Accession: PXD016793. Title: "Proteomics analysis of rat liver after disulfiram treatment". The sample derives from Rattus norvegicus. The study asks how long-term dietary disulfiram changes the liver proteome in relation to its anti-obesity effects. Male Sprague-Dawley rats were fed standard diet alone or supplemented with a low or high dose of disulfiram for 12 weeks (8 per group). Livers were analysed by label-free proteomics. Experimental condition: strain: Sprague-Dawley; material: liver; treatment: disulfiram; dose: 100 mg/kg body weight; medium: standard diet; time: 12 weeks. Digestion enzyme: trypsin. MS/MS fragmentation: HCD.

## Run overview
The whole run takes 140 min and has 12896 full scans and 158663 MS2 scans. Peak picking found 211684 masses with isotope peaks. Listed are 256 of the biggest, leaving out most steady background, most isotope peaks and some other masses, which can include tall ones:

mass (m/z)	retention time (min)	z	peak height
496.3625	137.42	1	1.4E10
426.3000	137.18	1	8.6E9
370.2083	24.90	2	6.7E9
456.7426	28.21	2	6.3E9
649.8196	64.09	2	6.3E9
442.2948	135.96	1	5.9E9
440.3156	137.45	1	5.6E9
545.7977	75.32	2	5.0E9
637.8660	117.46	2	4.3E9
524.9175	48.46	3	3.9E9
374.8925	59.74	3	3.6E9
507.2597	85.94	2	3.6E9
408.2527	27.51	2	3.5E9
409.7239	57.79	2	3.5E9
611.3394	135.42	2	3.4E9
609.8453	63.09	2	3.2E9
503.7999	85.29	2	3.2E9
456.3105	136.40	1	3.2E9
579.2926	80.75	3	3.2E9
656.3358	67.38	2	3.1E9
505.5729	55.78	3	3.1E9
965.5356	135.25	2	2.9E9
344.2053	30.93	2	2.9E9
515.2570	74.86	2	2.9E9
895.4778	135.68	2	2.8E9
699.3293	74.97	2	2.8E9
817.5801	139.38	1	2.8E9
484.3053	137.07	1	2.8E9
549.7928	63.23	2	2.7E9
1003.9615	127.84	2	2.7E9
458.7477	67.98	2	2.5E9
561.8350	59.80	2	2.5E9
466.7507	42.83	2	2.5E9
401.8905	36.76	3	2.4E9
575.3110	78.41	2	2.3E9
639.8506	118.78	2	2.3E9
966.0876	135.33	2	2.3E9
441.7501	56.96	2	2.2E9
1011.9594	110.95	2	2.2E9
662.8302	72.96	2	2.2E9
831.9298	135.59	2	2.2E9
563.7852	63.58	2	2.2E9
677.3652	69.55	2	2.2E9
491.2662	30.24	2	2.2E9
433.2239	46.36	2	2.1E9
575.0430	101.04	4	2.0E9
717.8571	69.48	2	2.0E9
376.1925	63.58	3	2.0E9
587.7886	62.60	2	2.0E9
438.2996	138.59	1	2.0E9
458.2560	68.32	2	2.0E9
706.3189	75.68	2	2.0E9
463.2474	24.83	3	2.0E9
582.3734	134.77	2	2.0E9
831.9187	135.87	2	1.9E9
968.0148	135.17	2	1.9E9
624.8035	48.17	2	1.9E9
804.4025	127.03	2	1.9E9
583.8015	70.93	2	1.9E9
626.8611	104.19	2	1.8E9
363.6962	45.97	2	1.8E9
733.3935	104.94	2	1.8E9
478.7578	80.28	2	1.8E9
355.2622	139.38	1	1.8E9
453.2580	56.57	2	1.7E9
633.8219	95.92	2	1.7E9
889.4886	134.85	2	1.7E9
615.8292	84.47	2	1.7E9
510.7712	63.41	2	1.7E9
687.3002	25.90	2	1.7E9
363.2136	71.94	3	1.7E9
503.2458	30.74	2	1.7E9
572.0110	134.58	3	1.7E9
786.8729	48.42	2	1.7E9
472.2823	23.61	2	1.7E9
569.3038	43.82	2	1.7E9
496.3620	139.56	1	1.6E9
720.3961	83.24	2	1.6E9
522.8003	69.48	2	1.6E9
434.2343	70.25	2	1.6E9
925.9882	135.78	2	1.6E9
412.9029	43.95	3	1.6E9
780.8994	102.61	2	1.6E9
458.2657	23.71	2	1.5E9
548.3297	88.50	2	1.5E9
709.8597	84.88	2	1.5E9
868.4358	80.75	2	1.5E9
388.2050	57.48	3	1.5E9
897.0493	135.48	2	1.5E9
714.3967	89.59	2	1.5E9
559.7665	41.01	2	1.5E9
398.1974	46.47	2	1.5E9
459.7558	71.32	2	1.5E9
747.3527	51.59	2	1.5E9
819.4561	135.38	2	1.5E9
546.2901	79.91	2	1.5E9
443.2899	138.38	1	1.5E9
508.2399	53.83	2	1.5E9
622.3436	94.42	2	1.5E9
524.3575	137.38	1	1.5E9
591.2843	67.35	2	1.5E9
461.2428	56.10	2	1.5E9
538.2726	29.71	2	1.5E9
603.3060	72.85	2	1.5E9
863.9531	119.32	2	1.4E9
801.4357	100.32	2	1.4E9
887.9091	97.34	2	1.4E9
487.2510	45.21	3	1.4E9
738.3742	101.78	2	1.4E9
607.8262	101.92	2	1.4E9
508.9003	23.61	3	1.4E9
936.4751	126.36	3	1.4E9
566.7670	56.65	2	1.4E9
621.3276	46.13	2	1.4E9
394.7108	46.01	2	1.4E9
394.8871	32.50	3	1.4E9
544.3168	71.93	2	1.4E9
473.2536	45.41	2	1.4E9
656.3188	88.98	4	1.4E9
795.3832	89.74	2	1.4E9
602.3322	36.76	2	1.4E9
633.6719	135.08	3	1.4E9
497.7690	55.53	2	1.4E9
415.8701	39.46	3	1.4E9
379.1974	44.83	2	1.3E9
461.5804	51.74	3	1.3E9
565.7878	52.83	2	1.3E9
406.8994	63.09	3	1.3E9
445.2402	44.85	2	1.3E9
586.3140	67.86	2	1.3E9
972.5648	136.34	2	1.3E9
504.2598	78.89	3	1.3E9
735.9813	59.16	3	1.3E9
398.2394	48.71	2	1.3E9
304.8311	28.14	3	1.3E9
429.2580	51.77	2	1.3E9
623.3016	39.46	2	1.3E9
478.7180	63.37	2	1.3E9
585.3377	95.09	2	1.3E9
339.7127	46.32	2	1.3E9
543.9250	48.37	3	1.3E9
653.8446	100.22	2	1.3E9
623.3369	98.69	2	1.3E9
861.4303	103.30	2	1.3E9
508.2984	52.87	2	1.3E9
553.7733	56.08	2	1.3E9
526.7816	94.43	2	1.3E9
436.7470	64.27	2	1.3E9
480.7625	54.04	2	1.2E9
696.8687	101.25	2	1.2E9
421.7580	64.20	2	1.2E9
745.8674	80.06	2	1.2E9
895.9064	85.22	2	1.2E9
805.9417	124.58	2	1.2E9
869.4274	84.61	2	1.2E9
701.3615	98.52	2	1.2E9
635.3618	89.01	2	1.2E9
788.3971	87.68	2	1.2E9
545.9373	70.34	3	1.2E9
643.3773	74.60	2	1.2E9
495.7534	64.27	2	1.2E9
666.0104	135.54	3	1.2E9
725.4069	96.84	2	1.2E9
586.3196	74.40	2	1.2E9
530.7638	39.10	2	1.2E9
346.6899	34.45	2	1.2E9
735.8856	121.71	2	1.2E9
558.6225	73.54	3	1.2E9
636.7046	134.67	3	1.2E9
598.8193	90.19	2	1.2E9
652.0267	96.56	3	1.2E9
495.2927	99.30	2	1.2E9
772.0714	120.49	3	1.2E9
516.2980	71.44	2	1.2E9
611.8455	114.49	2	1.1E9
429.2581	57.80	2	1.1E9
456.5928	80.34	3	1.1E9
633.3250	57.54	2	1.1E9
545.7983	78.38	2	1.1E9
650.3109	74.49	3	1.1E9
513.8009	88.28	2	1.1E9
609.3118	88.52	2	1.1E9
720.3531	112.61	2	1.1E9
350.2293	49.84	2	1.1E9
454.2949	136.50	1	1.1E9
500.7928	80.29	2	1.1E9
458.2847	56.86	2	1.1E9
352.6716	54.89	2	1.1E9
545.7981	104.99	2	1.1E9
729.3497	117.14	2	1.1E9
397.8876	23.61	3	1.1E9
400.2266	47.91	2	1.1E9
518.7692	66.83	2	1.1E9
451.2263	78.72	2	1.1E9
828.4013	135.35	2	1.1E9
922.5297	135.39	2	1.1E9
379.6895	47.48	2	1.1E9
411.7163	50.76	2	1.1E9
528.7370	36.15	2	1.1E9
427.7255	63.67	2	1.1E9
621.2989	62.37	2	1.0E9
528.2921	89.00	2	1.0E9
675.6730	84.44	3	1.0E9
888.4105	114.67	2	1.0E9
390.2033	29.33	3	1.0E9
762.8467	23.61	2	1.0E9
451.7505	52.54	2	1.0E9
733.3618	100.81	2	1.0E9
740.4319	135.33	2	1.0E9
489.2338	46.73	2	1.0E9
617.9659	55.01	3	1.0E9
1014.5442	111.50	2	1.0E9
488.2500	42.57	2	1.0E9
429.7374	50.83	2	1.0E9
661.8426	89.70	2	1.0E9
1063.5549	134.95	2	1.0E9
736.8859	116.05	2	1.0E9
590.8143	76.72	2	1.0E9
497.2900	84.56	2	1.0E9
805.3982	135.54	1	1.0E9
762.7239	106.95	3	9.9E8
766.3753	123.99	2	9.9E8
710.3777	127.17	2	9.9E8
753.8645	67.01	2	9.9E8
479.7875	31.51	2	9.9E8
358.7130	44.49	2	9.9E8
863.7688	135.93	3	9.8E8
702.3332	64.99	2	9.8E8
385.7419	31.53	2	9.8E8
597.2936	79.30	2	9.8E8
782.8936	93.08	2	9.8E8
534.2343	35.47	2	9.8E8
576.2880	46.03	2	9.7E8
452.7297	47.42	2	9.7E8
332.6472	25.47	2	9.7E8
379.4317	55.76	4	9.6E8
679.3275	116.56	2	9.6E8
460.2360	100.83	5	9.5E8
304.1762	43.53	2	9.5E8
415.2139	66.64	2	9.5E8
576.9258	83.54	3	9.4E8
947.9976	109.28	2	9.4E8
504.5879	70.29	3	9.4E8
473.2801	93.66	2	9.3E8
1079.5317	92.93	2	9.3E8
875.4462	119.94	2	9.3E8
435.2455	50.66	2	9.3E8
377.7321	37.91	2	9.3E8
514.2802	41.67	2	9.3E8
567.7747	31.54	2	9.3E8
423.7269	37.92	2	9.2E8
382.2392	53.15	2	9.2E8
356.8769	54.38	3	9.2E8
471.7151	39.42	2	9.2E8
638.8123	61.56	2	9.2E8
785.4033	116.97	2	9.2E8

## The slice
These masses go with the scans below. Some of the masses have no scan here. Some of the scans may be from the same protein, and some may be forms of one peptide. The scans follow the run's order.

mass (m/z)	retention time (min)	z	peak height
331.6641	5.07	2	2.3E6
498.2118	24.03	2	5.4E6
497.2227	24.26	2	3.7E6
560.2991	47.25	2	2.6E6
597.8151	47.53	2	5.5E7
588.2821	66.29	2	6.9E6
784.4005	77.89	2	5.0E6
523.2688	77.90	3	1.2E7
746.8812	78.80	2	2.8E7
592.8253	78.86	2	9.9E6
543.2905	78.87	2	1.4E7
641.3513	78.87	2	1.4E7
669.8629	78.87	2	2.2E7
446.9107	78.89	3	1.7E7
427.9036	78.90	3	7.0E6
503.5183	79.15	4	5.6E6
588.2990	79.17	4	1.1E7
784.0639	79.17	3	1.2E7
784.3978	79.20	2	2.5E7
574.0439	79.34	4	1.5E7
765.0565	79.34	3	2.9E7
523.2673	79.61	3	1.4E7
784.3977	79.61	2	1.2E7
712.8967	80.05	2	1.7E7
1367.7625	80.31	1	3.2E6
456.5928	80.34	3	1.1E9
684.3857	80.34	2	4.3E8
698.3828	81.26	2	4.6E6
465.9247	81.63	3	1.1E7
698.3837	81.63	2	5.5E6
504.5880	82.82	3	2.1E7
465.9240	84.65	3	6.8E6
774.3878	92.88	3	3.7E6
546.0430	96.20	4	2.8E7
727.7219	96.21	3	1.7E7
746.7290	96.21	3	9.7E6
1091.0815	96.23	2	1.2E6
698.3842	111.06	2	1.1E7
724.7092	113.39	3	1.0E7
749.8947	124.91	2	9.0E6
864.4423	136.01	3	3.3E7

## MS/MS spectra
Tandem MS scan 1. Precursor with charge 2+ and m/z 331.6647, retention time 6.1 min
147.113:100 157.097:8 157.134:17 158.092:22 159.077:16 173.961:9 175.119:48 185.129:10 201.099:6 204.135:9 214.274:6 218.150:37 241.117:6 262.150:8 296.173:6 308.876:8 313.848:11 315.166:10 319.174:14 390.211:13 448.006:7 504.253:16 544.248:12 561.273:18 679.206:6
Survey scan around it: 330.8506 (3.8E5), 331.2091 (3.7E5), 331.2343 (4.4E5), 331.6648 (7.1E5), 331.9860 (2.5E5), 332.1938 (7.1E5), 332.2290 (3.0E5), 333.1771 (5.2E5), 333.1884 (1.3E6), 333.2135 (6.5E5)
Rank 1: TGNAGSR
Probability correct: 99%
Ion assignments: y1 (175.119), y1-NH3 (158.092), y6 (561.273), y5 (504.253), b2 (159.077), y3 (319.174), y4 (390.211), y6-NH3 (544.248), y2 (262.150)

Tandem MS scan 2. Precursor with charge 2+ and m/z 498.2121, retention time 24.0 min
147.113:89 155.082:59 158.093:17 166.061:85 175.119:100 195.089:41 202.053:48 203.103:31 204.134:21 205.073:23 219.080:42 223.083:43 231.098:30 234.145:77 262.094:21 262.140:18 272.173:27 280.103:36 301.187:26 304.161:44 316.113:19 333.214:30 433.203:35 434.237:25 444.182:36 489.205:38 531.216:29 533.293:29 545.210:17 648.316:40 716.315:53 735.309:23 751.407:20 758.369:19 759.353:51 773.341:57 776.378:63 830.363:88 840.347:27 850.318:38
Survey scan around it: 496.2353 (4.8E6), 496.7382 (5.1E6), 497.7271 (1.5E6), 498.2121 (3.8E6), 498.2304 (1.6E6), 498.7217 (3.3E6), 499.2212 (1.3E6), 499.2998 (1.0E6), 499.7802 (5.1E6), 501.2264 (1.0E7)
Rank 1: [Formyl]-HGGPADEER
Probability correct: 90%
Ion assignments: y1 (175.119), y8 (830.363), b1 (166.061), internal-GP (155.082), y7 (773.341), y6 (716.315), y2 (304.161), b2 (223.083), a2 (195.089), precursor-H2O++ (489.205), b3 (280.103), y3 (433.203), b2-H2O (205.073), b3-H2O (262.094), internal-ADE (316.113), b6-H2O (545.210), y1-NH3 (158.093)

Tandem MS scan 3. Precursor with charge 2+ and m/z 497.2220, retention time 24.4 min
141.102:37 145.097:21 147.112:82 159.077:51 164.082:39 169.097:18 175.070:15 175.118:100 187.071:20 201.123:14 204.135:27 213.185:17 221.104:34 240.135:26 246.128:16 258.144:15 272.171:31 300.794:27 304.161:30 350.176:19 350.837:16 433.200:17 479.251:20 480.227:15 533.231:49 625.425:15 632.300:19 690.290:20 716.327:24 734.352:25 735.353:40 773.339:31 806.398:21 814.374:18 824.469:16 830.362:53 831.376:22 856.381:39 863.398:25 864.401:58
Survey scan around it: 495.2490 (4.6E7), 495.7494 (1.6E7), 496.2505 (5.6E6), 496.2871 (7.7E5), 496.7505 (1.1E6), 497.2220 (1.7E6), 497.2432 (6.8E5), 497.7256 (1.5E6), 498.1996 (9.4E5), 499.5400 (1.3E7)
Relative to scan 2, this peptide measures about 1.98 Da lighter. Shared peaks include scan 2's y1, y2, y3, y6, y7 and y8. Shifted by that mass: scan 2's b1 to 164.082, b2 to 221.104.
Rank 1: [Delta:H(2)C(2)]-HGGPADEER
Probability correct: 80%
Ion assignments: y1 (175.118), y8 (830.362), b1 (164.082), b2 (221.104), y7 (773.339), y2 (304.161), y6 (716.327), b7 (690.290), y3 (433.200)

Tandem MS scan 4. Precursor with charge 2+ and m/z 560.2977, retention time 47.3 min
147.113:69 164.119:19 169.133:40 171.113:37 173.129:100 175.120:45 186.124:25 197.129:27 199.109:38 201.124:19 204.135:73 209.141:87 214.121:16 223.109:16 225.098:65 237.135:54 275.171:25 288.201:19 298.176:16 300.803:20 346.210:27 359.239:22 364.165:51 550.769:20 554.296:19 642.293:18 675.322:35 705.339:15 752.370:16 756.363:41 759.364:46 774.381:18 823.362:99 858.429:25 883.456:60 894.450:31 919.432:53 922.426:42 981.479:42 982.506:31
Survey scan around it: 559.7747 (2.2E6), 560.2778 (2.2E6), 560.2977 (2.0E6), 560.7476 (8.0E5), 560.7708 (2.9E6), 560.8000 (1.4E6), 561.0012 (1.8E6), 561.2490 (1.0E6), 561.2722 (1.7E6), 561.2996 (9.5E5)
Rank 1: HVGD[Dehydrated]LGNVAAGK
Probability correct: 80%
Ion assignments: a2 (209.141), y2 (204.135), y1 (147.113), y10 (883.456), b2 (237.135), b7 (675.322), y4 (346.210), y3 (275.171), y2-H2O (186.124), b8 (774.381)

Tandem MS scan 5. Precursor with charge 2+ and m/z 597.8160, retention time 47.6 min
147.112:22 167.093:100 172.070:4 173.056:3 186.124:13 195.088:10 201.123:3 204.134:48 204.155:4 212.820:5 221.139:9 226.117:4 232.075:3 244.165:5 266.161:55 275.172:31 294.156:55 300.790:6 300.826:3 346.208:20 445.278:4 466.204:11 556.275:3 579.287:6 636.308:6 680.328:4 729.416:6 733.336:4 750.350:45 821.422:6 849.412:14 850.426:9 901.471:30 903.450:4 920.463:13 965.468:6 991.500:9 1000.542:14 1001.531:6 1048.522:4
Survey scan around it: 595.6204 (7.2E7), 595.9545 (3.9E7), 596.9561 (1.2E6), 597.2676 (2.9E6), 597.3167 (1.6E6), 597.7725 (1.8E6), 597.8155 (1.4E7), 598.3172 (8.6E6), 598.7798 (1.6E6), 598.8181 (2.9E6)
Rank 1: H[Carbamidomethyl]VGDLGNVAAGK
Probability correct: 80%
Alternatives: [Carbamidomethyl]-HVGDLGNVAAGK (confidence 10%)
Ion assignments under the best match: a1 (167.093), a2 (266.161), b2 (294.156), y2 (204.134), b7 (750.350), y3 (275.172), y10 (901.471), y1 (147.112), y4 (346.208), b8 (849.412), y11 (1000.542), b9 (920.463), y2-H2O (186.124), b4 (466.204), b10 (991.500), b5 (579.287), b6 (636.308), a8 (821.422), y8 (729.416), y5 (445.278), b11 (1048.522), internal-GN (172.070), internal-GD (173.056)

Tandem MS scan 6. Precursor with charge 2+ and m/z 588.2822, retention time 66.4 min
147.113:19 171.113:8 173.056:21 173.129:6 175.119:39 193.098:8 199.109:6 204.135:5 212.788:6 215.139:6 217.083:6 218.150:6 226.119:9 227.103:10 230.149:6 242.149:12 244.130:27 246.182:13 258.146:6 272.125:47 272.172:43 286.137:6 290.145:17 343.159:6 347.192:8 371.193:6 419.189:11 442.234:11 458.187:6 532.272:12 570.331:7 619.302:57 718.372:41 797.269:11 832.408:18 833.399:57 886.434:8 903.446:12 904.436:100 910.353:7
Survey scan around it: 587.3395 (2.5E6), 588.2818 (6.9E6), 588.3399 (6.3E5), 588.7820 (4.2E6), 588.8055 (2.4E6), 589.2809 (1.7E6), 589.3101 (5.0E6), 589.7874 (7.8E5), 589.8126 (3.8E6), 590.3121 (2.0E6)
Rank 1: DGVAN[Deamidated]VSIEDR
Probability correct: 99%
Ion assignments: y8 (904.436), y5 (619.302), y7 (833.399), b3 (272.125), y6 (718.372), y1 (175.119), a3 (244.130), b2 (173.056), y2 (290.145), y4 (532.272), y3 (419.189), internal-VA (171.113), b5 (458.187), internal-VAN[Deamidated] (286.137), b4 (343.159)

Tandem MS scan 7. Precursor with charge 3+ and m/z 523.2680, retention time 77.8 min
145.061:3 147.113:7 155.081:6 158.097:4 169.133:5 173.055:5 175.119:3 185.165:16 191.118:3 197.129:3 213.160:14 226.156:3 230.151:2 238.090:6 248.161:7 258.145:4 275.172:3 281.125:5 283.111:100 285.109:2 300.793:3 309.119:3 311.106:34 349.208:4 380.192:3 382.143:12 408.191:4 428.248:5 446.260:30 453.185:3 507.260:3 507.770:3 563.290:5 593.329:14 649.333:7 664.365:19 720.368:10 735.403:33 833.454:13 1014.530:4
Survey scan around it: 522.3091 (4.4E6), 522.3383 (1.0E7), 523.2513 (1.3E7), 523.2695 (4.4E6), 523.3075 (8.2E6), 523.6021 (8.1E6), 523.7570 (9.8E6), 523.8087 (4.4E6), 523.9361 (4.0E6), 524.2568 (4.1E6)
Rank 1: GDGPVQGVIH[Carbamidomethyl]FEQK
Probability correct: 35%
Ion assignments: y1 (147.113), b2 (173.055), y9-NH3++ (563.290), y8 (1014.530), b5-H2O (408.191), y2-NH3 (258.145), a2 (145.061), y8++ (507.770), b4-H2O (309.119), y2 (275.172)

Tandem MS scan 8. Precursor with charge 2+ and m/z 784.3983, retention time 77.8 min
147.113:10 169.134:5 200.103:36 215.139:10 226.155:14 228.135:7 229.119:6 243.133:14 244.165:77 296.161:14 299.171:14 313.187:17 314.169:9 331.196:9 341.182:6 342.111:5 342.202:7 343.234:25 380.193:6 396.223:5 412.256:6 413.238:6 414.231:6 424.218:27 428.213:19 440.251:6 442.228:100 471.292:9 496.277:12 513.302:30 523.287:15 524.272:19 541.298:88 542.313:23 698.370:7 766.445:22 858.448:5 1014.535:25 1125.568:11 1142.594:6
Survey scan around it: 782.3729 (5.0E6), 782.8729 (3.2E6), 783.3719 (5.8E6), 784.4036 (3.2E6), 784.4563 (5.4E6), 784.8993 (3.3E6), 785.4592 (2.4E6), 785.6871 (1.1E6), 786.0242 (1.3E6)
Rank 1: GDGPVQGVIH[Carbamidomethyl]FEQK
Probability correct: 35%
Ion assignments: y8 (1014.535), y9-NH3 (1125.568), y1 (147.113), y12++ (698.370), y9 (1142.594), y6 (858.448)

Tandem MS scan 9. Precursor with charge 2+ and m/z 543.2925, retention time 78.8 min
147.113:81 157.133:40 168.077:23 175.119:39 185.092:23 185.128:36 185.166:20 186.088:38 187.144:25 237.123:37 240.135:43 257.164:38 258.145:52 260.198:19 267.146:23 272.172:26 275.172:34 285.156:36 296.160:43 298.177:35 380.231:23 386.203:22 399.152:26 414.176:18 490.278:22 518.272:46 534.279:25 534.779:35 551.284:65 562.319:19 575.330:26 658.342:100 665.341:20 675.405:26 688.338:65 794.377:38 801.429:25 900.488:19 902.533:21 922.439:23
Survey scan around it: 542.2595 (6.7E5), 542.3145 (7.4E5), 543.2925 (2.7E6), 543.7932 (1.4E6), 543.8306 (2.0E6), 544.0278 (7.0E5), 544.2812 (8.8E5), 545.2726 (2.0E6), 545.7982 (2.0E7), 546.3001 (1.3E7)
Rank 1: QGVIHFEQK
Probability correct: 99%
Ion assignments: y1 (147.113), y5 (688.338), y4 (551.284), y2-NH3 (258.145), b5-NH3 (518.272), b2 (186.088), b7-NH3 (794.377), a3 (257.164), b3 (285.156), precursor-NH3++ (534.779), y2 (275.172), y6 (801.429), b2-H2O (168.077), b4-H2O (380.231), b8-NH3 (922.439), b3-H2O (267.146), y3-H2O (386.203), b6-NH3 (665.341), y7 (900.488), internal-HFE (414.176)

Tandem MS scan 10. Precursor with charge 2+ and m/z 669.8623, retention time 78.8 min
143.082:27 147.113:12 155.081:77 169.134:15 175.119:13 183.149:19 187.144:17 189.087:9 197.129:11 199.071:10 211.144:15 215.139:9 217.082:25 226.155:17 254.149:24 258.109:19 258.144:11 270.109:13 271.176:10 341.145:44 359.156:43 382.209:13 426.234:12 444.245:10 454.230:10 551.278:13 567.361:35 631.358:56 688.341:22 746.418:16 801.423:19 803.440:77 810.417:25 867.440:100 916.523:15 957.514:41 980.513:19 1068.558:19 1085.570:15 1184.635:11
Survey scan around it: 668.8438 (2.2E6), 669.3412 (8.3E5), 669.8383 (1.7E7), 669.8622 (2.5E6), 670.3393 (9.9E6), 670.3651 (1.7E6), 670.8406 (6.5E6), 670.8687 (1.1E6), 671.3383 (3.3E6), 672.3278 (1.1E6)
Compared with scan 9, this peptide measures about 253.14 Da heavier. The two peak together, so the shorter may have broken off the longer in the ion source. Shared peaks include that scan's y1, y4, y5 and y6.
Rank 1: GPVQGVIHFEQK
Probability correct: 99%
Ion assignments: b2 (155.081), y8 (957.514), b3 (254.149), y5 (688.341), y6 (801.423), a3 (226.155), y9 (1085.570), y4 (551.278), b4 (382.209), y1 (147.113), y2-NH3 (258.144), y10 (1184.635)

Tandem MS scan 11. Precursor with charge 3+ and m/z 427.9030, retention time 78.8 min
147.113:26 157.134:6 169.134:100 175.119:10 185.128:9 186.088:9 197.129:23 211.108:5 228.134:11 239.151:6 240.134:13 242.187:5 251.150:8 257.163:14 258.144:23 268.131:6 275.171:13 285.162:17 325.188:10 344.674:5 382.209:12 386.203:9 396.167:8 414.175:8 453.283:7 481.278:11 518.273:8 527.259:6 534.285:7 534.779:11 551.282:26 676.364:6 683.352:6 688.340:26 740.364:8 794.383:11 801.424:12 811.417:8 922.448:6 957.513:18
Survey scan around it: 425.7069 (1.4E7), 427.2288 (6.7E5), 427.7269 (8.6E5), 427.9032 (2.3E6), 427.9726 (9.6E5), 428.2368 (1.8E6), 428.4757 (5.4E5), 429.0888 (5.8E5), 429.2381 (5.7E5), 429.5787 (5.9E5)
Relative to scan 10, this peptide measures about 57.02 Da lighter. The two peak together, so the shorter may have broken off the longer in the ion source. Shared peaks include scan 10's y1, y4, y5, y6 and y8. Moved by the same mass: scan 10's b3 to 197.129 (b2 here), b4 to 325.188 (b3 here).
Rank 1: PVQGVIHFEQK
Probability correct: 99%
Ion assignments: a2 (169.134), y4 (551.282), y5 (688.340), y1 (147.113), b2 (197.129), y2-NH3 (258.144), y8 (957.513), y2-H2O (257.163), y2 (275.171), y6 (801.424), b4 (382.209), b5 (481.278), y9-NH3++ (534.779), internal-VQ (228.134), b3 (325.188), y3-H2O (386.203), internal-QG (186.088), internal-HFE-H2O (396.167), internal-IH (251.150), internal-HFE (414.175), a5 (453.283), y9-H2O++ (534.285), internal-IHFE (527.259), y5++ (344.674)

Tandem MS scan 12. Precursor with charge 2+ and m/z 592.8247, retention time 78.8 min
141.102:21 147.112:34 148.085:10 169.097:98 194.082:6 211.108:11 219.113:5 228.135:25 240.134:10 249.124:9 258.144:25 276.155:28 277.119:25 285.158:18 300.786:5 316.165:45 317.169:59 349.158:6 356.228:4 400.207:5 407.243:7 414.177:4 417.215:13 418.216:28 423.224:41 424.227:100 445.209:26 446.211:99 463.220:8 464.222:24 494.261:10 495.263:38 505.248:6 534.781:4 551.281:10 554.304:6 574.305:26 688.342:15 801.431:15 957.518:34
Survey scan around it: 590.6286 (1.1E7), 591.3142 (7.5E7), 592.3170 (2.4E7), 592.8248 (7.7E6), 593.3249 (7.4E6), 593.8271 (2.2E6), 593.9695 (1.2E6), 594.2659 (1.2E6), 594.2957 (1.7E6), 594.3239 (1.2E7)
Compared with scan 11, the neutral mass is about 97.05 Da lighter. The peaks in common include scan 11's y1, y4, y5, y6 and y8. Shifted by that mass: scan 11's b3 to 228.135 (b2 here), b4 to 285.158 (b3 here).
Rank 1: VQGVIHFEQK
Probability correct: 98%
Ion assignments: y8 (957.518), y1 (147.112), b2 (228.135), y2-NH3 (258.144), b3 (285.158), y5 (688.342), y6 (801.431), b2-NH3 (211.108), y4 (551.281), y9-NH3++ (534.781)

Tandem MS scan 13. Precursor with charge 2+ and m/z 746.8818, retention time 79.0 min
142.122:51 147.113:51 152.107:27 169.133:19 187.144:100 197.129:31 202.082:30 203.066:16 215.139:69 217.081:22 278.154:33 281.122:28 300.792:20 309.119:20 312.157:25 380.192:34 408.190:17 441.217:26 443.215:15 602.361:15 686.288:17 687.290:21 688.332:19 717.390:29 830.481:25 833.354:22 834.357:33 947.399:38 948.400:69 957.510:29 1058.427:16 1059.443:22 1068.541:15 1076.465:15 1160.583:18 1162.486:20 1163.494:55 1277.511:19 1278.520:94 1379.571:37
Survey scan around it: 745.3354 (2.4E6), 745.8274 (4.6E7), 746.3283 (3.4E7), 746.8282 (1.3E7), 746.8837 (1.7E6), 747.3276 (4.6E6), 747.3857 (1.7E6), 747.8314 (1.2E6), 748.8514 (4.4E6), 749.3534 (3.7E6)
Rank 1: GD[Dehydrated]GPVQGVIHFEQK
Probability correct: 35%
Ion assignments: y1 (147.113), a5 (380.192), y8 (957.510), a4 (281.122), b4 (309.119), y5 (688.332), b5 (408.190), y9-NH3 (1068.541)

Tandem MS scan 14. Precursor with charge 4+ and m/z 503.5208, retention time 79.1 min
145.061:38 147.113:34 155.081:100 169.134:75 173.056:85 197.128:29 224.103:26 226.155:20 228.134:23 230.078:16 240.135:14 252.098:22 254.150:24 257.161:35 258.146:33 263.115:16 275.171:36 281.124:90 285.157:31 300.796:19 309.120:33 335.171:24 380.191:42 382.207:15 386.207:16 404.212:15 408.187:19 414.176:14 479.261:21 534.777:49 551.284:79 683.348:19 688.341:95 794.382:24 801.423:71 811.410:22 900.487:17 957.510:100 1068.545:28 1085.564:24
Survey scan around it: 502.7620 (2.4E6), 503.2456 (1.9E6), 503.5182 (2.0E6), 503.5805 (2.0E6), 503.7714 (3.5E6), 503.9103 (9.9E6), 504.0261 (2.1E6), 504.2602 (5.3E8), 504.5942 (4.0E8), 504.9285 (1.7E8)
Against scan 10, this peptide measures about 672.34 Da heavier. Recurring here: that scan's y1, y4, y5, y6, y8 and y9.
Rank 1: C[Carbamidomethyl]VLKGDGPVQGVIHFEQK
Probability correct: 90%
Ion assignments: internal-GP (155.081), y8 (957.510), y5 (688.341), internal-GD (173.056), y4 (551.284), internal-PV-CO (169.134), y6 (801.423), y9-NH3++ (534.777), internal-GD-CO (145.061), y2 (275.171), y2-H2O (257.161), y1 (147.113), y2-NH3 (258.146), internal-VQG (285.157), internal-PV (197.128), y9-NH3 (1068.545), internal-GPV (254.150), y9 (1085.564), internal-VQ (228.134), y15-NH3++ (811.410), y8++ (479.261), y7 (900.487), y3-H2O (386.207), internal-GDG (230.078), internal-GPVQ (382.207), y3 (404.212), internal-HFE (414.176)

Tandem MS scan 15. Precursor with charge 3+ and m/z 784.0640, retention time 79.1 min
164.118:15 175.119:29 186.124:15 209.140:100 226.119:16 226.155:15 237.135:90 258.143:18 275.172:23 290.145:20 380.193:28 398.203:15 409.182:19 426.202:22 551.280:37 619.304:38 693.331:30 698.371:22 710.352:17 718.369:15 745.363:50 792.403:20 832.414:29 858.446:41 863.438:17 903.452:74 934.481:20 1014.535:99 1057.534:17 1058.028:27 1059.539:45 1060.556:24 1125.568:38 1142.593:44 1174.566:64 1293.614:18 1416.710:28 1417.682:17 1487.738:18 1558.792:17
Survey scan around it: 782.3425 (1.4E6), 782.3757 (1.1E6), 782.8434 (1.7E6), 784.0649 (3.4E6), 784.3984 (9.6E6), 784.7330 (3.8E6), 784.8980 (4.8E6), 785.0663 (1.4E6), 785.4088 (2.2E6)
Against scan 6, the neutral mass is about 1174.62 Da heavier. Shared peaks include that scan's y1, y2, y5 and y6.
Rank 1: HVGDLGNVAAGK[Carbamidomethyl]DGVANVSIEDR
Probability correct: 75%
Ion assignments: a2 (209.140), b2 (237.135), y8 (903.452), y11 (1174.566), y10 (1059.539), y5 (619.304), b7 (693.331), y7 (832.414), y1 (175.119), y13 (1416.710), y21++ M+1 (1058.028), b8 (792.403), b10 (934.481), y2 (290.145), b4 (409.182), y14 (1487.738), y21++ (1057.534), b9 (863.438), y15 (1558.792), y6 (718.369)

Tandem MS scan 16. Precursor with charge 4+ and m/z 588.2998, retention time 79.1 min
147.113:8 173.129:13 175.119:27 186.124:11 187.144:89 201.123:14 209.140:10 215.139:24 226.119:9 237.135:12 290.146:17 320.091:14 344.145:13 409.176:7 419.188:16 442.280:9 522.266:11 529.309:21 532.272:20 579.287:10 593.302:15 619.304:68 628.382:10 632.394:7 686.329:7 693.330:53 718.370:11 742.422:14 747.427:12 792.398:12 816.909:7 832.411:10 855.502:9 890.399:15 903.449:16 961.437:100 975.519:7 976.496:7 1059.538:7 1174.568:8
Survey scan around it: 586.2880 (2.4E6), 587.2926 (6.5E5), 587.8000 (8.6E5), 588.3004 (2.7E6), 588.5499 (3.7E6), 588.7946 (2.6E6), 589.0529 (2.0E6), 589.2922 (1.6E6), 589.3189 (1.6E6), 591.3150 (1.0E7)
Against scan 6, the neutral mass is about 1174.62 Da heavier. The peaks in common include that scan's y1, y2, y3, y4, y5 and y6.
Rank 1: HVGDLGNVAAGK[Carbamidomethyl]DGVANVSIEDR
Probability correct: 70%
Ion assignments: y5 (619.304), b7 (693.330), y1 (175.119), y4 (532.272), y2 (290.146), y3 (419.188), y8 (903.449), internal-SI (201.123), internal-SI-CO (173.129), b8 (792.398), b2 (237.135), b5 (522.266), y6 (718.370), b6 (579.287), y7 (832.411), a2 (209.140), y11 (1174.568), b17++ (816.909), y10 (1059.538)

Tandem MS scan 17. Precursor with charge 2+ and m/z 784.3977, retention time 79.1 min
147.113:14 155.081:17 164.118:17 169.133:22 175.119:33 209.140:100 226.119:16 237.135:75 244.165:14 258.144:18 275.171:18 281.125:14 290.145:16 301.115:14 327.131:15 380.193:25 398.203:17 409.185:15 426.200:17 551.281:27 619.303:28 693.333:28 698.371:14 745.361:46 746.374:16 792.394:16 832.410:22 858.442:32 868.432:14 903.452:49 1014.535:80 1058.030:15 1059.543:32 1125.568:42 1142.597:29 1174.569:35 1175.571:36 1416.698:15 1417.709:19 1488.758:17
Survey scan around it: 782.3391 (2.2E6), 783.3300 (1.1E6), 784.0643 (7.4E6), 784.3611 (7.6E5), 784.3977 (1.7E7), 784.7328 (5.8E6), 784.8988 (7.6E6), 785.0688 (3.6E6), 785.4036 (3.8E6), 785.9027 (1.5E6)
Against scan 11, the neutral mass is about 286.09 Da heavier. Shared peaks include scan 11's y1, y2 and y4.
Rank 1: GDGPVQGVIH[Carbamidomethyl]FEQK
Probability correct: 90%
Ion assignments: y8 (1014.535), y5 (745.361), y9-NH3 (1125.568), y6 (858.442), y9 (1142.597), y4 (551.281), y2-NH3 (258.144), y2 (275.171), b5 (426.200), a5 (398.203), b4 (327.131), y12++ (698.371), y1 (147.113)

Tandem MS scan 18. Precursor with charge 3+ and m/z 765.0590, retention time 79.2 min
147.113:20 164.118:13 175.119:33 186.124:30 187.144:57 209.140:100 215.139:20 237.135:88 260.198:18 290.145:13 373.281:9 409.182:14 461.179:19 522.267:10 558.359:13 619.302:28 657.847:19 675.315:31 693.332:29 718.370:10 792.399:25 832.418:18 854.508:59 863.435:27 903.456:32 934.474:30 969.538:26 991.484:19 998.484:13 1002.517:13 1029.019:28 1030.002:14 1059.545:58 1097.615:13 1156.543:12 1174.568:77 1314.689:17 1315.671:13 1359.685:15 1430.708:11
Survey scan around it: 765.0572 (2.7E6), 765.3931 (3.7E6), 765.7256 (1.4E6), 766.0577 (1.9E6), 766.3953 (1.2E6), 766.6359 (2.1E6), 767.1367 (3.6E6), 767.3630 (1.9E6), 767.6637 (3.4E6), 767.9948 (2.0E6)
Against scan 6, this peptide measures about 1117.61 Da heavier. Recurring here: that scan's y1, y2, y5 and y6.
Rank 1: HVGDLGNVAAGKDGVANVSIEDR
Probability correct: 99%
Ion assignments: a2 (209.140), b2 (237.135), y11 (1174.568), y10 (1059.545), y1 (175.119), y8 (903.456), b7-H2O (675.315), b10 (934.474), internal-GK (186.124), b7 (693.332), y5 (619.302), y21++ (1029.019), b9 (863.435), b8 (792.399), y7 (832.418), y13 (1359.685), b4 (409.182), y2 (290.145), y9 (1002.517), y6 (718.370), b5 (522.267)

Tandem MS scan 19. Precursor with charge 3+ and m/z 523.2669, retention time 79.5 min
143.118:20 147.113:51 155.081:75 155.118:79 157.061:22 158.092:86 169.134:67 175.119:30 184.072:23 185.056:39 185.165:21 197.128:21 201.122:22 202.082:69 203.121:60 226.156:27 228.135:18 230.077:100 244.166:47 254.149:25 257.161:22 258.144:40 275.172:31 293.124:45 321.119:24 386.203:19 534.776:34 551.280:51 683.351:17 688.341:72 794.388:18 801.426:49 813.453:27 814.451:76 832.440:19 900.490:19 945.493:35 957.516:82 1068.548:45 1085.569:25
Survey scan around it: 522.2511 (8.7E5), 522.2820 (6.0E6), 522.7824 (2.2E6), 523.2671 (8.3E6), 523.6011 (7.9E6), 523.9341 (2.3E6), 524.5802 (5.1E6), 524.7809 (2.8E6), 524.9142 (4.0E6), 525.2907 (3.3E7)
The same neutral mass as scan 17, at another charge and at about the same time. A modification may sit on another residue here, which would move the fragments between the two sites. Shared peaks include scan 17's y1, y2 and y4.
Rank 1: [Carbamidomethyl]-GDGPVQGVIHFEQK
Probability correct: 65%
Ion assignments: b2 (230.077), y8 (957.516), internal-GP (155.081), y5 (688.341), a2 (202.082), internal-PV-CO (169.134), y1 (147.113), y4 (551.280), y6 (801.426), y9-NH3 (1068.548), y2-NH3 (258.144), y9-NH3++ (534.776), y2 (275.172), y9 (1085.569), internal-GPV (254.149), y2-H2O (257.161), internal-PV (197.128), y3-H2O (386.203), y7 (900.490), internal-VQ (228.135)

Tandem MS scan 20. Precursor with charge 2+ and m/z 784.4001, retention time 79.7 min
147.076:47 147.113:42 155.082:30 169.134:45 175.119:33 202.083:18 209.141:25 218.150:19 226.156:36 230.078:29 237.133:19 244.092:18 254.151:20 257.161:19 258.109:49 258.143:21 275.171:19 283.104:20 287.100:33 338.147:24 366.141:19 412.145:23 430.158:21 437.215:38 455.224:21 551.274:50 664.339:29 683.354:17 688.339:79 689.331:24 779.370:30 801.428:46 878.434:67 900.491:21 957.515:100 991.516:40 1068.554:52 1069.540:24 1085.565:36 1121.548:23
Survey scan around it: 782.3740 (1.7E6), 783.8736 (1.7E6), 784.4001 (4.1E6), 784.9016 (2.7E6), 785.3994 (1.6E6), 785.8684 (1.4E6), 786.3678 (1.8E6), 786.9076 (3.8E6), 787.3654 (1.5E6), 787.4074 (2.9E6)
The same precursor as scan 17. A modification may sit on another residue here, which would move the fragments between the two sites. The peaks in common include scan 17's y1, y2 and y4.
Rank 1: [Carbamidomethyl]-GDGPVQGVIHFEQK
Probability correct: 50%
Alternatives: GD[Carbamidomethyl]GPVQGVIHFEQK (confidence 15%)
Ion assignments under the best match: y8 (957.515), y5 (688.339), y9-NH3 (1068.554), y4 (551.274), internal-EQ (258.109), y6 (801.428), y1 (147.113), y9 (1085.565), b3 (287.100), internal-GP (155.082), b2 (230.078), y2-NH3 (258.143), y7 (900.491), internal-GPV (254.151), y2-H2O (257.161), b4-H2O (366.141), y2 (275.171), a2 (202.083)

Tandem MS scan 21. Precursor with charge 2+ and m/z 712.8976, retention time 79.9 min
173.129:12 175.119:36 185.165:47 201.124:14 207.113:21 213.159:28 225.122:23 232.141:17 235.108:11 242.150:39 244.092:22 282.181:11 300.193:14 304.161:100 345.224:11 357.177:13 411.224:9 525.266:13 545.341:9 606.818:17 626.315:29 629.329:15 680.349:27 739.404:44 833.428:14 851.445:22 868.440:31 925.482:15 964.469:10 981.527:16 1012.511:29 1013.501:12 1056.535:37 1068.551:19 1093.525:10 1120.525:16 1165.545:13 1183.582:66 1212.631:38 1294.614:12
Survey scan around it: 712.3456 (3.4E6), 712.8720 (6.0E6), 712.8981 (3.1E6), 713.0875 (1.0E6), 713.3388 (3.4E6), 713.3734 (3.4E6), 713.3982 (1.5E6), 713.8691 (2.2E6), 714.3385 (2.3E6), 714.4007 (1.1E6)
Rank 1: VISLSGEH[Carbamidomethyl]SIIGR
Probability correct: 65%
Alternatives: VISLSGE[Carbamidomethyl]HSIIGR (confidence 5%)
Ion assignments under the best match: a2 (185.165), y11 (1212.631), y1 (175.119), y9 (1012.511), b2 (213.159), y7-NH3 (851.445), y11++ (606.818), y2 (232.141), y8 (925.482), b3 (300.193), b3-H2O (282.181), y3 (345.224), y5 (545.341)

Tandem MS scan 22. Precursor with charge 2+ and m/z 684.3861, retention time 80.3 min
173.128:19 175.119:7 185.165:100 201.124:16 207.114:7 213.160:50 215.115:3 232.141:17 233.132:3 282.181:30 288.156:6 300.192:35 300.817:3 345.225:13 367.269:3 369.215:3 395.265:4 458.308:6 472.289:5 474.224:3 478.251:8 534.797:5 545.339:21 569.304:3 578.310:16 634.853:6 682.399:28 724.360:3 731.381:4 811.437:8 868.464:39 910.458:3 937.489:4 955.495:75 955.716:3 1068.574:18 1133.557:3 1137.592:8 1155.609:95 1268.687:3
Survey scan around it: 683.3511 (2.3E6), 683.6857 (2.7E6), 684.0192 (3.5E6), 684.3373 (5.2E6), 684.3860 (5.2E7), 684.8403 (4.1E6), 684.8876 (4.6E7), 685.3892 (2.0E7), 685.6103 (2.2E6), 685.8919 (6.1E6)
Rank 1: VISLSGEHSIIGR
Probability correct: 99%
Ion assignments: a2 (185.165), y11 (1155.609), y9 (955.495), b2 (213.160), y8 (868.464), b3 (300.192), b3-H2O (282.181), y6 (682.399), y5 (545.339), internal-IS-CO (173.128), y10 (1068.574), y2 (232.141), y11++ (578.310), internal-IS (201.124), y3 (345.225), y11-H2O (1137.592), y9++ (478.251), y7 (811.437), y1 (175.119), y4 (458.308), y12++ (634.853), internal-SLS (288.156), y10++ (534.797), b4-H2O (395.265), y9-H2O (937.489), y12 (1268.687), b9 (910.458), y11-H2O++ (569.304), y2-NH3 (215.115)

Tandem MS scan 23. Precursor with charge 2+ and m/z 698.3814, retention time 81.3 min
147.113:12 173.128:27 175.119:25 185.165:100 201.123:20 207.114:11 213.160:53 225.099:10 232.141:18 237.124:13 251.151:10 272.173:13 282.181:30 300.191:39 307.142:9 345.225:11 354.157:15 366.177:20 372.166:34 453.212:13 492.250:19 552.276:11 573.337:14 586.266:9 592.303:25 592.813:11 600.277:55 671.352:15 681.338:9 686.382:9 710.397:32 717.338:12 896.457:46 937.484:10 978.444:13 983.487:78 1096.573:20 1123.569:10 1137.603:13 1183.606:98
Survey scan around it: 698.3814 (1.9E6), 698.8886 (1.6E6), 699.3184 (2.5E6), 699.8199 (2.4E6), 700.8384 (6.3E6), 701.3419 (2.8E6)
Against scan 22, this peptide measures about 27.99 Da heavier. Recurring here: that scan's b2, b3, y1, y2 and y3. Moved by the same mass, divided by the ion's charge: that scan's y5 to 573.337, y6 to 710.397, y8 to 896.457, y9 to 983.487, y9++ to 492.250.
Rank 1: VISLSGEHS[Formyl]IIGR
Probability correct: 90%
Ion assignments: a2 (185.165), y11 (1183.606), y9 (983.487), b2 (213.160), y8 (896.457), b3 (300.191), y6 (710.397), b3-H2O (282.181), internal-IS-CO (173.128), y11++ (592.303), y1 (175.119), y10 (1096.573), internal-HS[Formyl]I (366.177), internal-IS (201.123), y9++ (492.250), y2 (232.141), y5 (573.337), y3 (345.225)

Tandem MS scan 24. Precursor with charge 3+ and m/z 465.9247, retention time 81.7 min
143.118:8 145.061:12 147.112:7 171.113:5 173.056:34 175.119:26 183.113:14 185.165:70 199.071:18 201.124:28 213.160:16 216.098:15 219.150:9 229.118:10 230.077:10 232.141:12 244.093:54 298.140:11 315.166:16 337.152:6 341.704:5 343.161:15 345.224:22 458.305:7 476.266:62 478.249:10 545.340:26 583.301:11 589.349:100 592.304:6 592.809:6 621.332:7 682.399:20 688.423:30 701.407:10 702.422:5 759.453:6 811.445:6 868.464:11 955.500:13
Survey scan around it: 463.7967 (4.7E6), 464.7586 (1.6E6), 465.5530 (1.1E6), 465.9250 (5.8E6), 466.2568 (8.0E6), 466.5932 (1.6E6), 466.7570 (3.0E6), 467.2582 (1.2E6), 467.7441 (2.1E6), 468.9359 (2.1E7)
Same neutral mass as scan 23, at another charge and at about the same time. A modification may sit on another residue here, which would move the fragments between the two sites. Recurring here: that scan's b2, y1, y2, y3 and y11++.
Rank 1: VIS[Formyl]LSGEHSIIGR
Probability correct: 85%
Ion assignments: a2 (185.165), y1 (175.119), y5 (545.340), y3 (345.224), y6 (682.399), b2 (213.160), y9 (955.500), y2 (232.141), y11-H2O++ (583.301), y8 (868.464), y9++ (478.249), y4 (458.305), y11++ M+1 (592.809), y11++ (592.304), y7 (811.445), y6++ (341.704)

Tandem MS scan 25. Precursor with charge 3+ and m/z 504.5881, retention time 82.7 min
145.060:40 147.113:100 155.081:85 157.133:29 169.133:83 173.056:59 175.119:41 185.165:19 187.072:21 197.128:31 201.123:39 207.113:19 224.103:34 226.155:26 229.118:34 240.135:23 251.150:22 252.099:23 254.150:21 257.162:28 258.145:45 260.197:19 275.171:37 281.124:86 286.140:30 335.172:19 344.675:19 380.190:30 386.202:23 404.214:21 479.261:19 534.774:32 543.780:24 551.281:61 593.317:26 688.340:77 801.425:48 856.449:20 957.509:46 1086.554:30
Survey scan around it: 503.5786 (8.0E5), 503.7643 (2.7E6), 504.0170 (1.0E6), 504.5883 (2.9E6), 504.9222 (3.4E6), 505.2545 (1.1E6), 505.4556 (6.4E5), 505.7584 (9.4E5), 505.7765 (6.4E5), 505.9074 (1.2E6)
Against scan 17, the neutral mass is about 56.04 Da lighter. The peaks in common include scan 17's y1, y2 and y4. Shifted by that mass: scan 17's y9 to 1086.554.
Rank 1: GDGPVQ[Deamidated]GVIHFEQK
Probability correct: 99%
Ion assignments: y1 (147.113), internal-GP (155.081), internal-PV-CO (169.133), y5 (688.340), y4 (551.281), b2 (173.056), y6 (801.425), y8 (957.509), y2-NH3 (258.145), a2 (145.060), internal-VQ[Deamidated]-CO (201.123), y2 (275.171), internal-VQ[Deamidated] (229.118), y9-H2O++ (534.774), internal-PV (197.128), internal-VQ[Deamidated]G (286.140), y9 (1086.554), y2-H2O (257.162), y10++ (593.317), y9++ (543.780), y3-H2O (386.202), internal-IH (251.150), y3 (404.214), internal-Q[Deamidated]G (187.072), internal-GPV (254.150), y8++ (479.261), y5++ (344.675)

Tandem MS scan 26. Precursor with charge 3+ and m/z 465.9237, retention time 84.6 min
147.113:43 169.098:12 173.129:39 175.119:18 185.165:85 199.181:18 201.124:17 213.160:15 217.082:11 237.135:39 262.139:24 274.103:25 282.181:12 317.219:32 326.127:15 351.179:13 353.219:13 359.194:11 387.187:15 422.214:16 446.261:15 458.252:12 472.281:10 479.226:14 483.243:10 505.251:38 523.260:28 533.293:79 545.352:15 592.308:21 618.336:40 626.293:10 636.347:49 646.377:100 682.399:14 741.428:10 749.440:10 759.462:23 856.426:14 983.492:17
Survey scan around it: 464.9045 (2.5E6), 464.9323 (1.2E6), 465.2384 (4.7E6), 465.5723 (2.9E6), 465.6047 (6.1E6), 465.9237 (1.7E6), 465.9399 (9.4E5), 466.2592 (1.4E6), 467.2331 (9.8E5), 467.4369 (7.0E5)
Rank 1: VISLS[Formyl]GEHSIIGR
Probability correct: 40%
Ion assignments: a2 (185.165), y11++ (592.308), y1 (175.119), y9 (983.492), b2 (213.160), y6 (682.399), b3-H2O (282.181), y9-H2O++ (483.243)

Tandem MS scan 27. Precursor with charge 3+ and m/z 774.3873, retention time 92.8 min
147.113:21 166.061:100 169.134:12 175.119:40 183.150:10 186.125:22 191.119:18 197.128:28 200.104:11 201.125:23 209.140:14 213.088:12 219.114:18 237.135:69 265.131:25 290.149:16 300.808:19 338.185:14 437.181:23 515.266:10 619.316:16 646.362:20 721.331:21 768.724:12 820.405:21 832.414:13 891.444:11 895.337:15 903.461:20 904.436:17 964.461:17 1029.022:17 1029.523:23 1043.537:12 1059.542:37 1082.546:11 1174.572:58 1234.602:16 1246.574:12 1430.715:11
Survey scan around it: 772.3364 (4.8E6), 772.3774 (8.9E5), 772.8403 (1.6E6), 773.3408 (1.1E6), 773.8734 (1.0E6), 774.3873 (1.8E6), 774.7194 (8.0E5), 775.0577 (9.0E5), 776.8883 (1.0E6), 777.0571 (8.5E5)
Against scan 18, the neutral mass is about 27.98 Da heavier. Recurring here: that scan's y1, y2, y5, y7, y8, y10, y11 and y21++. Shifted by that mass: scan 18's b7 to 721.331.
Rank 1: [Formyl]-HVGDLGNVAAGKDGVANVSIEDR
Probability correct: 85%
Ion assignments: b1 (166.061), a2 (237.135), y11 (1174.572), y1 (175.119), y10 (1059.542), b2 (265.131), y21++ M+1 (1029.523), internal-SI (201.125), b4 (437.181), internal-GK (186.125), b7 (721.331), b8 (820.405), y8 (903.461), y21++ (1029.022), y2 (290.149), y5 (619.316), y7 (832.414), precursor-NH3+++ (768.724), b9 (891.444), internal-AAG (200.104), y14 (1430.715)

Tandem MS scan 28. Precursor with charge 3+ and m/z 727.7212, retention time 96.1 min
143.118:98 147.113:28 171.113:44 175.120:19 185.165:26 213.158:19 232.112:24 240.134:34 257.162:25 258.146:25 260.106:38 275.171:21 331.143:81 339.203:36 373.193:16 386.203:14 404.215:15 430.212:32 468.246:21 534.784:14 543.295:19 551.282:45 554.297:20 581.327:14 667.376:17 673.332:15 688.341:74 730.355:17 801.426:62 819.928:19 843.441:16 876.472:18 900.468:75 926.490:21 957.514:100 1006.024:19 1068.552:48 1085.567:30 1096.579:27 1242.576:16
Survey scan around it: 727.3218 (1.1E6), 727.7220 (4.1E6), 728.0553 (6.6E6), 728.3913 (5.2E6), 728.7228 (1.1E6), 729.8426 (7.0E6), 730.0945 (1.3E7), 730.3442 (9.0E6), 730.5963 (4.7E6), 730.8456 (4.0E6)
Against scan 14, this peptide measures about 170.09 Da heavier. Recurring here: scan 14's y1, y2, y3, y4, y5, y6, y8 and y9.
Rank 1: AVC[Carbamidomethyl]VLKGDGPVQGVIHFEQK
Probability correct: 99%
Ion assignments: y8 (957.514), a2 (143.118), b3 (331.143), b9 (900.468), y5 (688.341), y6 (801.426), y9-NH3 (1068.552), y4 (551.282), b2 (171.113), internal-VC[Carbamidomethyl] (260.106), b4 (430.212), y9 (1085.567), y1 (147.113), b11 (1096.579), internal-VL-CO (185.165), y2-NH3 (258.146), y2-H2O (257.162), internal-VC[Carbamidomethyl]-CO (232.112), y2 (275.171), internal-VL (213.158), y15++ (819.928), y18++ (1006.024), b5 (543.295), y16++ (876.472), internal-C[Carbamidomethyl]VL (373.193), b8 (843.441), y3 (404.215), y3-H2O (386.203)

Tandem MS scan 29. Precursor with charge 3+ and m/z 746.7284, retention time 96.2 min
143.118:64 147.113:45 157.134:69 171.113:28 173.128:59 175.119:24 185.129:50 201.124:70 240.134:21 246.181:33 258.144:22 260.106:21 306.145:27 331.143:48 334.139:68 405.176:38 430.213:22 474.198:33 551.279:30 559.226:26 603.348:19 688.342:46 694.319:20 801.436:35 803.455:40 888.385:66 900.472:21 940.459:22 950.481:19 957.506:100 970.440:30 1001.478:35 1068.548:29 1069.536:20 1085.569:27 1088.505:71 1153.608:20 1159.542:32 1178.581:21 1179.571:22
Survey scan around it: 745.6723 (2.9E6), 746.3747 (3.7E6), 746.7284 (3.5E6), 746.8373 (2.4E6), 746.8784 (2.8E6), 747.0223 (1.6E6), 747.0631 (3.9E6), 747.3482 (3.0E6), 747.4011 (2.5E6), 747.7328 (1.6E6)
Relative to scan 28, the neutral mass is about 57.02 Da heavier. The peaks in common include scan 28's b3, b4, y1, y4, y5, y6, y8 and y9. Shifted by that mass: scan 28's b8 to 900.472, b11 to 1153.608.
Rank 1: AVC[Carbamidomethyl]VLK[Carbamidomethyl]GDGPVQGVIHFEQK
Probability correct: 65%
Ion assignments: y8 (957.506), a2 (143.118), b3 (331.143), y5 (688.342), y1 (147.113), internal-FEQ (405.176), y6 (801.436), y4 (551.279), y9-NH3 (1068.548), b2 (171.113), y9 (1085.569), b4 (430.213), b9-NH3 (940.459), y2-NH3 (258.144), b8 (900.472), b11 (1153.608)

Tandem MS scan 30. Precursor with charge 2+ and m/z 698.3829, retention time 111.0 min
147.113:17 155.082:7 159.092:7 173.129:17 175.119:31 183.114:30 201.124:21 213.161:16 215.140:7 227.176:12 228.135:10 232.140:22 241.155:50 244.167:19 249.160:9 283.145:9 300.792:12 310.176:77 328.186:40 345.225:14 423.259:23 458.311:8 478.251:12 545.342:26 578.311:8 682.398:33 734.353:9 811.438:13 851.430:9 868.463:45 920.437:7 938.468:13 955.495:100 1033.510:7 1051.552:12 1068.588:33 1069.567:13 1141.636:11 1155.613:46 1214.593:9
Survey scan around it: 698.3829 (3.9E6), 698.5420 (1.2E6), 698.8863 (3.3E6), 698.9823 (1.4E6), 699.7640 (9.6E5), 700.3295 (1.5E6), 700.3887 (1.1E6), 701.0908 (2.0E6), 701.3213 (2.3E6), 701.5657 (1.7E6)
Same neutral mass as scan 24, in a different charge state, but 29 min later. A modification may sit on another residue here, which would move the fragments between the two sites. Recurring here: that scan's y3, y4, y5, y6, y7, y8, y9 and y9++.
Rank 1: [Formyl]-VISLSGEHSIIGR
Probability correct: 85%
Ion assignments: y9 (955.495), b3-H2O (310.176), b2 (241.155), y11 (1155.613), y8 (868.463), b3 (328.186), y6 (682.398), y10 (1068.588), y1 (175.119), internal-IS-H2O (183.114), y5 (545.342), b4-H2O (423.259), y2 (232.140), internal-IS (201.124), internal-IS-CO (173.129), a2 (213.161), y3 (345.225), y7 (811.438), b9 (938.468), y9++ (478.251), b10 (1051.552), internal-II (227.176), b8 (851.430), y11++ (578.311), y4 (458.311), b9-H2O (920.437)

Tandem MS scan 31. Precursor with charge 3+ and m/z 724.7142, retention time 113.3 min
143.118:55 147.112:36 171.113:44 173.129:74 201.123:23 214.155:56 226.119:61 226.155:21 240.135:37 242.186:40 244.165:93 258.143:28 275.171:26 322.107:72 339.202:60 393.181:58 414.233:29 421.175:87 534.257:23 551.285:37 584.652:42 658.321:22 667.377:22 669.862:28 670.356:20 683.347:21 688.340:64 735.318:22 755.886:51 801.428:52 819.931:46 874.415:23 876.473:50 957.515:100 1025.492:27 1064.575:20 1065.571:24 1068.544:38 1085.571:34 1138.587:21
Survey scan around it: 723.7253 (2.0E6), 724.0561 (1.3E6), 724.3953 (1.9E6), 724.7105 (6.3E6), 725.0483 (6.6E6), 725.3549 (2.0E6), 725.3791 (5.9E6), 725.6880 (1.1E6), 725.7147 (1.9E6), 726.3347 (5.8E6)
Relative to scan 28, this peptide measures about 9.02 Da lighter. The peaks in common include that scan's y2, y4, y5, y6, y8, y9, y15++ and y16++.
Rank 1: AVC[Trioxidation]VLKGDGPVQGVIHFEQK
Probability correct: 90%
Ion assignments: y8 (957.515), b4 (421.175), b3 (322.107), y5 (688.340), a4 (393.181), a2 (143.118), y6 (801.428), y14++ (755.886), y16++ (876.473), y15++ (819.931), b2 (171.113), internal-LK (242.186), y9-NH3 (1068.544), y4 (551.285), y1 (147.112), y9 (1085.571), internal-LKGD (414.233), y2-NH3 (258.143), y12++ (669.862), y2 (275.171), b5 (534.257)

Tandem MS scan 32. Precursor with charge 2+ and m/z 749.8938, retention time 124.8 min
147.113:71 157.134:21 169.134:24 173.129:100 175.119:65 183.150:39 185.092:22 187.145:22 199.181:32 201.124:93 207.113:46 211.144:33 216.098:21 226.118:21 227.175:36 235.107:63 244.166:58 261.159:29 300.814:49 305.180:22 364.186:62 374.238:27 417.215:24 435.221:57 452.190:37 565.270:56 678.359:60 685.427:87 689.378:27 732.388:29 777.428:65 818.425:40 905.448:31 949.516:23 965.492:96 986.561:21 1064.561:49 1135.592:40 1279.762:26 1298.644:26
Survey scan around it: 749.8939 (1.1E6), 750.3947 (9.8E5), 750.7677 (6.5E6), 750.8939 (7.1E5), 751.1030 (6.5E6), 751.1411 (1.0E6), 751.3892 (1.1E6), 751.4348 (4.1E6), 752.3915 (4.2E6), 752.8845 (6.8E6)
Rank 1: SIYAVFESEVNLK
Probability correct: 99%
Ion assignments: a2 (173.129), y8 (965.492), b2 (201.124), y1 (147.113), internal-YA (235.107), b3 (364.186), b4 (435.221), y9 (1064.561), internal-YA-CO (207.113), y7 (818.425), y10 (1135.592), y6 (689.378), y3 (374.238), y11 (1298.644), b4-H2O (417.215)

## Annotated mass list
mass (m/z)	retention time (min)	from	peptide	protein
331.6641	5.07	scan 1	TGNAGSR	Sod1
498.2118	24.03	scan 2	[Formyl]-HGGPADEER	Sod1
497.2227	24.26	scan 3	[Delta:H(2)C(2)]-HGGPADEER (uncertain)	Sod1, if the peptide is right
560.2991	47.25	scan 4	HVGD[Dehydrated]LGNVAAGK (uncertain)	Sod1, if the peptide is right
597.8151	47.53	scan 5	H[Carbamidomethyl]VGDLGNVAAGK (site uncertain)	Sod1
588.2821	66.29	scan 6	DGVAN[Deamidated]VSIEDR	Sod1
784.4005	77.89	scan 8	GDGPVQGVIH[Carbamidomethyl]FEQK (only a guess)	Sod1, if the peptide is right
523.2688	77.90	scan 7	GDGPVQGVIH[Carbamidomethyl]FEQK (only a guess)	Sod1, if the peptide is right
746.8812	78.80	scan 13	GD[Dehydrated]GPVQGVIHFEQK (only a guess)	Sod1, if the peptide is right
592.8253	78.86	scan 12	VQGVIHFEQK	Sod1
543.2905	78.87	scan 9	QGVIHFEQK	Sod1
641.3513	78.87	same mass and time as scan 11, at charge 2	PVQGVIHFEQK	Sod1
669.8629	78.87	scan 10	GPVQGVIHFEQK	Sod1
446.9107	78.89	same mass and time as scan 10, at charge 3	GPVQGVIHFEQK	Sod1
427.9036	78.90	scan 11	PVQGVIHFEQK	Sod1
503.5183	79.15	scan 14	C[Carbamidomethyl]VLKGDGPVQGVIHFEQK	Sod1
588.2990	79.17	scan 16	HVGDLGNVAAGK[Carbamidomethyl]DGVANVSIEDR (uncertain)	Sod1, if the peptide is right
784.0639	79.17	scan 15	HVGDLGNVAAGK[Carbamidomethyl]DGVANVSIEDR (uncertain)	Sod1, if the peptide is right
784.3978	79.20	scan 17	GDGPVQGVIH[Carbamidomethyl]FEQK	Sod1
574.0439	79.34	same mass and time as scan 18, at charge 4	HVGDLGNVAAGKDGVANVSIEDR	Sod1
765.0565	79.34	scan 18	HVGDLGNVAAGKDGVANVSIEDR	Sod1
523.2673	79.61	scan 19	[Carbamidomethyl]-GDGPVQGVIHFEQK (uncertain)	Sod1, if the peptide is right
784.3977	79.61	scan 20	[Carbamidomethyl]-GDGPVQGVIHFEQK (uncertain)	Sod1, if the peptide is right
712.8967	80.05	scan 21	VISLSGEH[Carbamidomethyl]SIIGR (uncertain)	Sod1, if the peptide is right
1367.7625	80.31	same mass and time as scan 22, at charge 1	VISLSGEHSIIGR	Sod1
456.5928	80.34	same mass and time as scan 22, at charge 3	VISLSGEHSIIGR	Sod1
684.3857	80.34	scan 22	VISLSGEHSIIGR	Sod1
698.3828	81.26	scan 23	VISLSGEHS[Formyl]IIGR	Sod1
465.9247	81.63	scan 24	VIS[Formyl]LSGEHSIIGR	Sod1
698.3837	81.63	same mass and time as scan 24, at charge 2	VIS[Formyl]LSGEHSIIGR	Sod1
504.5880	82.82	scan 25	GDGPVQ[Deamidated]GVIHFEQK	Sod1
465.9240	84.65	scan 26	VISLS[Formyl]GEHSIIGR (only a guess)	Sod1, if the peptide is right
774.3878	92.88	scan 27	[Formyl]-HVGDLGNVAAGKDGVANVSIEDR	Sod1
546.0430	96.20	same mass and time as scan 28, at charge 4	AVC[Carbamidomethyl]VLKGDGPVQGVIHFEQK	Sod1
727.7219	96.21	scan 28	AVC[Carbamidomethyl]VLKGDGPVQGVIHFEQK	Sod1
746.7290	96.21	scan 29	AVC[Carbamidomethyl]VLK[Carbamidomethyl]GDGPVQGVIHFEQK (uncertain)	Sod1, if the peptide is right
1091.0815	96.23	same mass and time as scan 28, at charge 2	AVC[Carbamidomethyl]VLKGDGPVQGVIHFEQK	Sod1
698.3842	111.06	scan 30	[Formyl]-VISLSGEHSIIGR	Sod1
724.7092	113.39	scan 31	AVC[Trioxidation]VLKGDGPVQGVIHFEQK	Sod1
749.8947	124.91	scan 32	SIYAVFESEVNLK	Cd36
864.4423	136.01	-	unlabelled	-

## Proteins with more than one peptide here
- Scans 1, 2, 5, 6, 9, 10, 11, 12, 14, 17, 18, 22, 23, 24, 25, 27, 28, 30 and 31: 13 peptides of Superoxide dismutase [Cu-Zn] (Sod1, P07632). These scans cover residues 5-24, 72-116 and 138-144 of its 154 residues. Scans 3, 4, 7, 8, 13, 15, 16, 19, 20, 21, 26 and 29 may belong here too.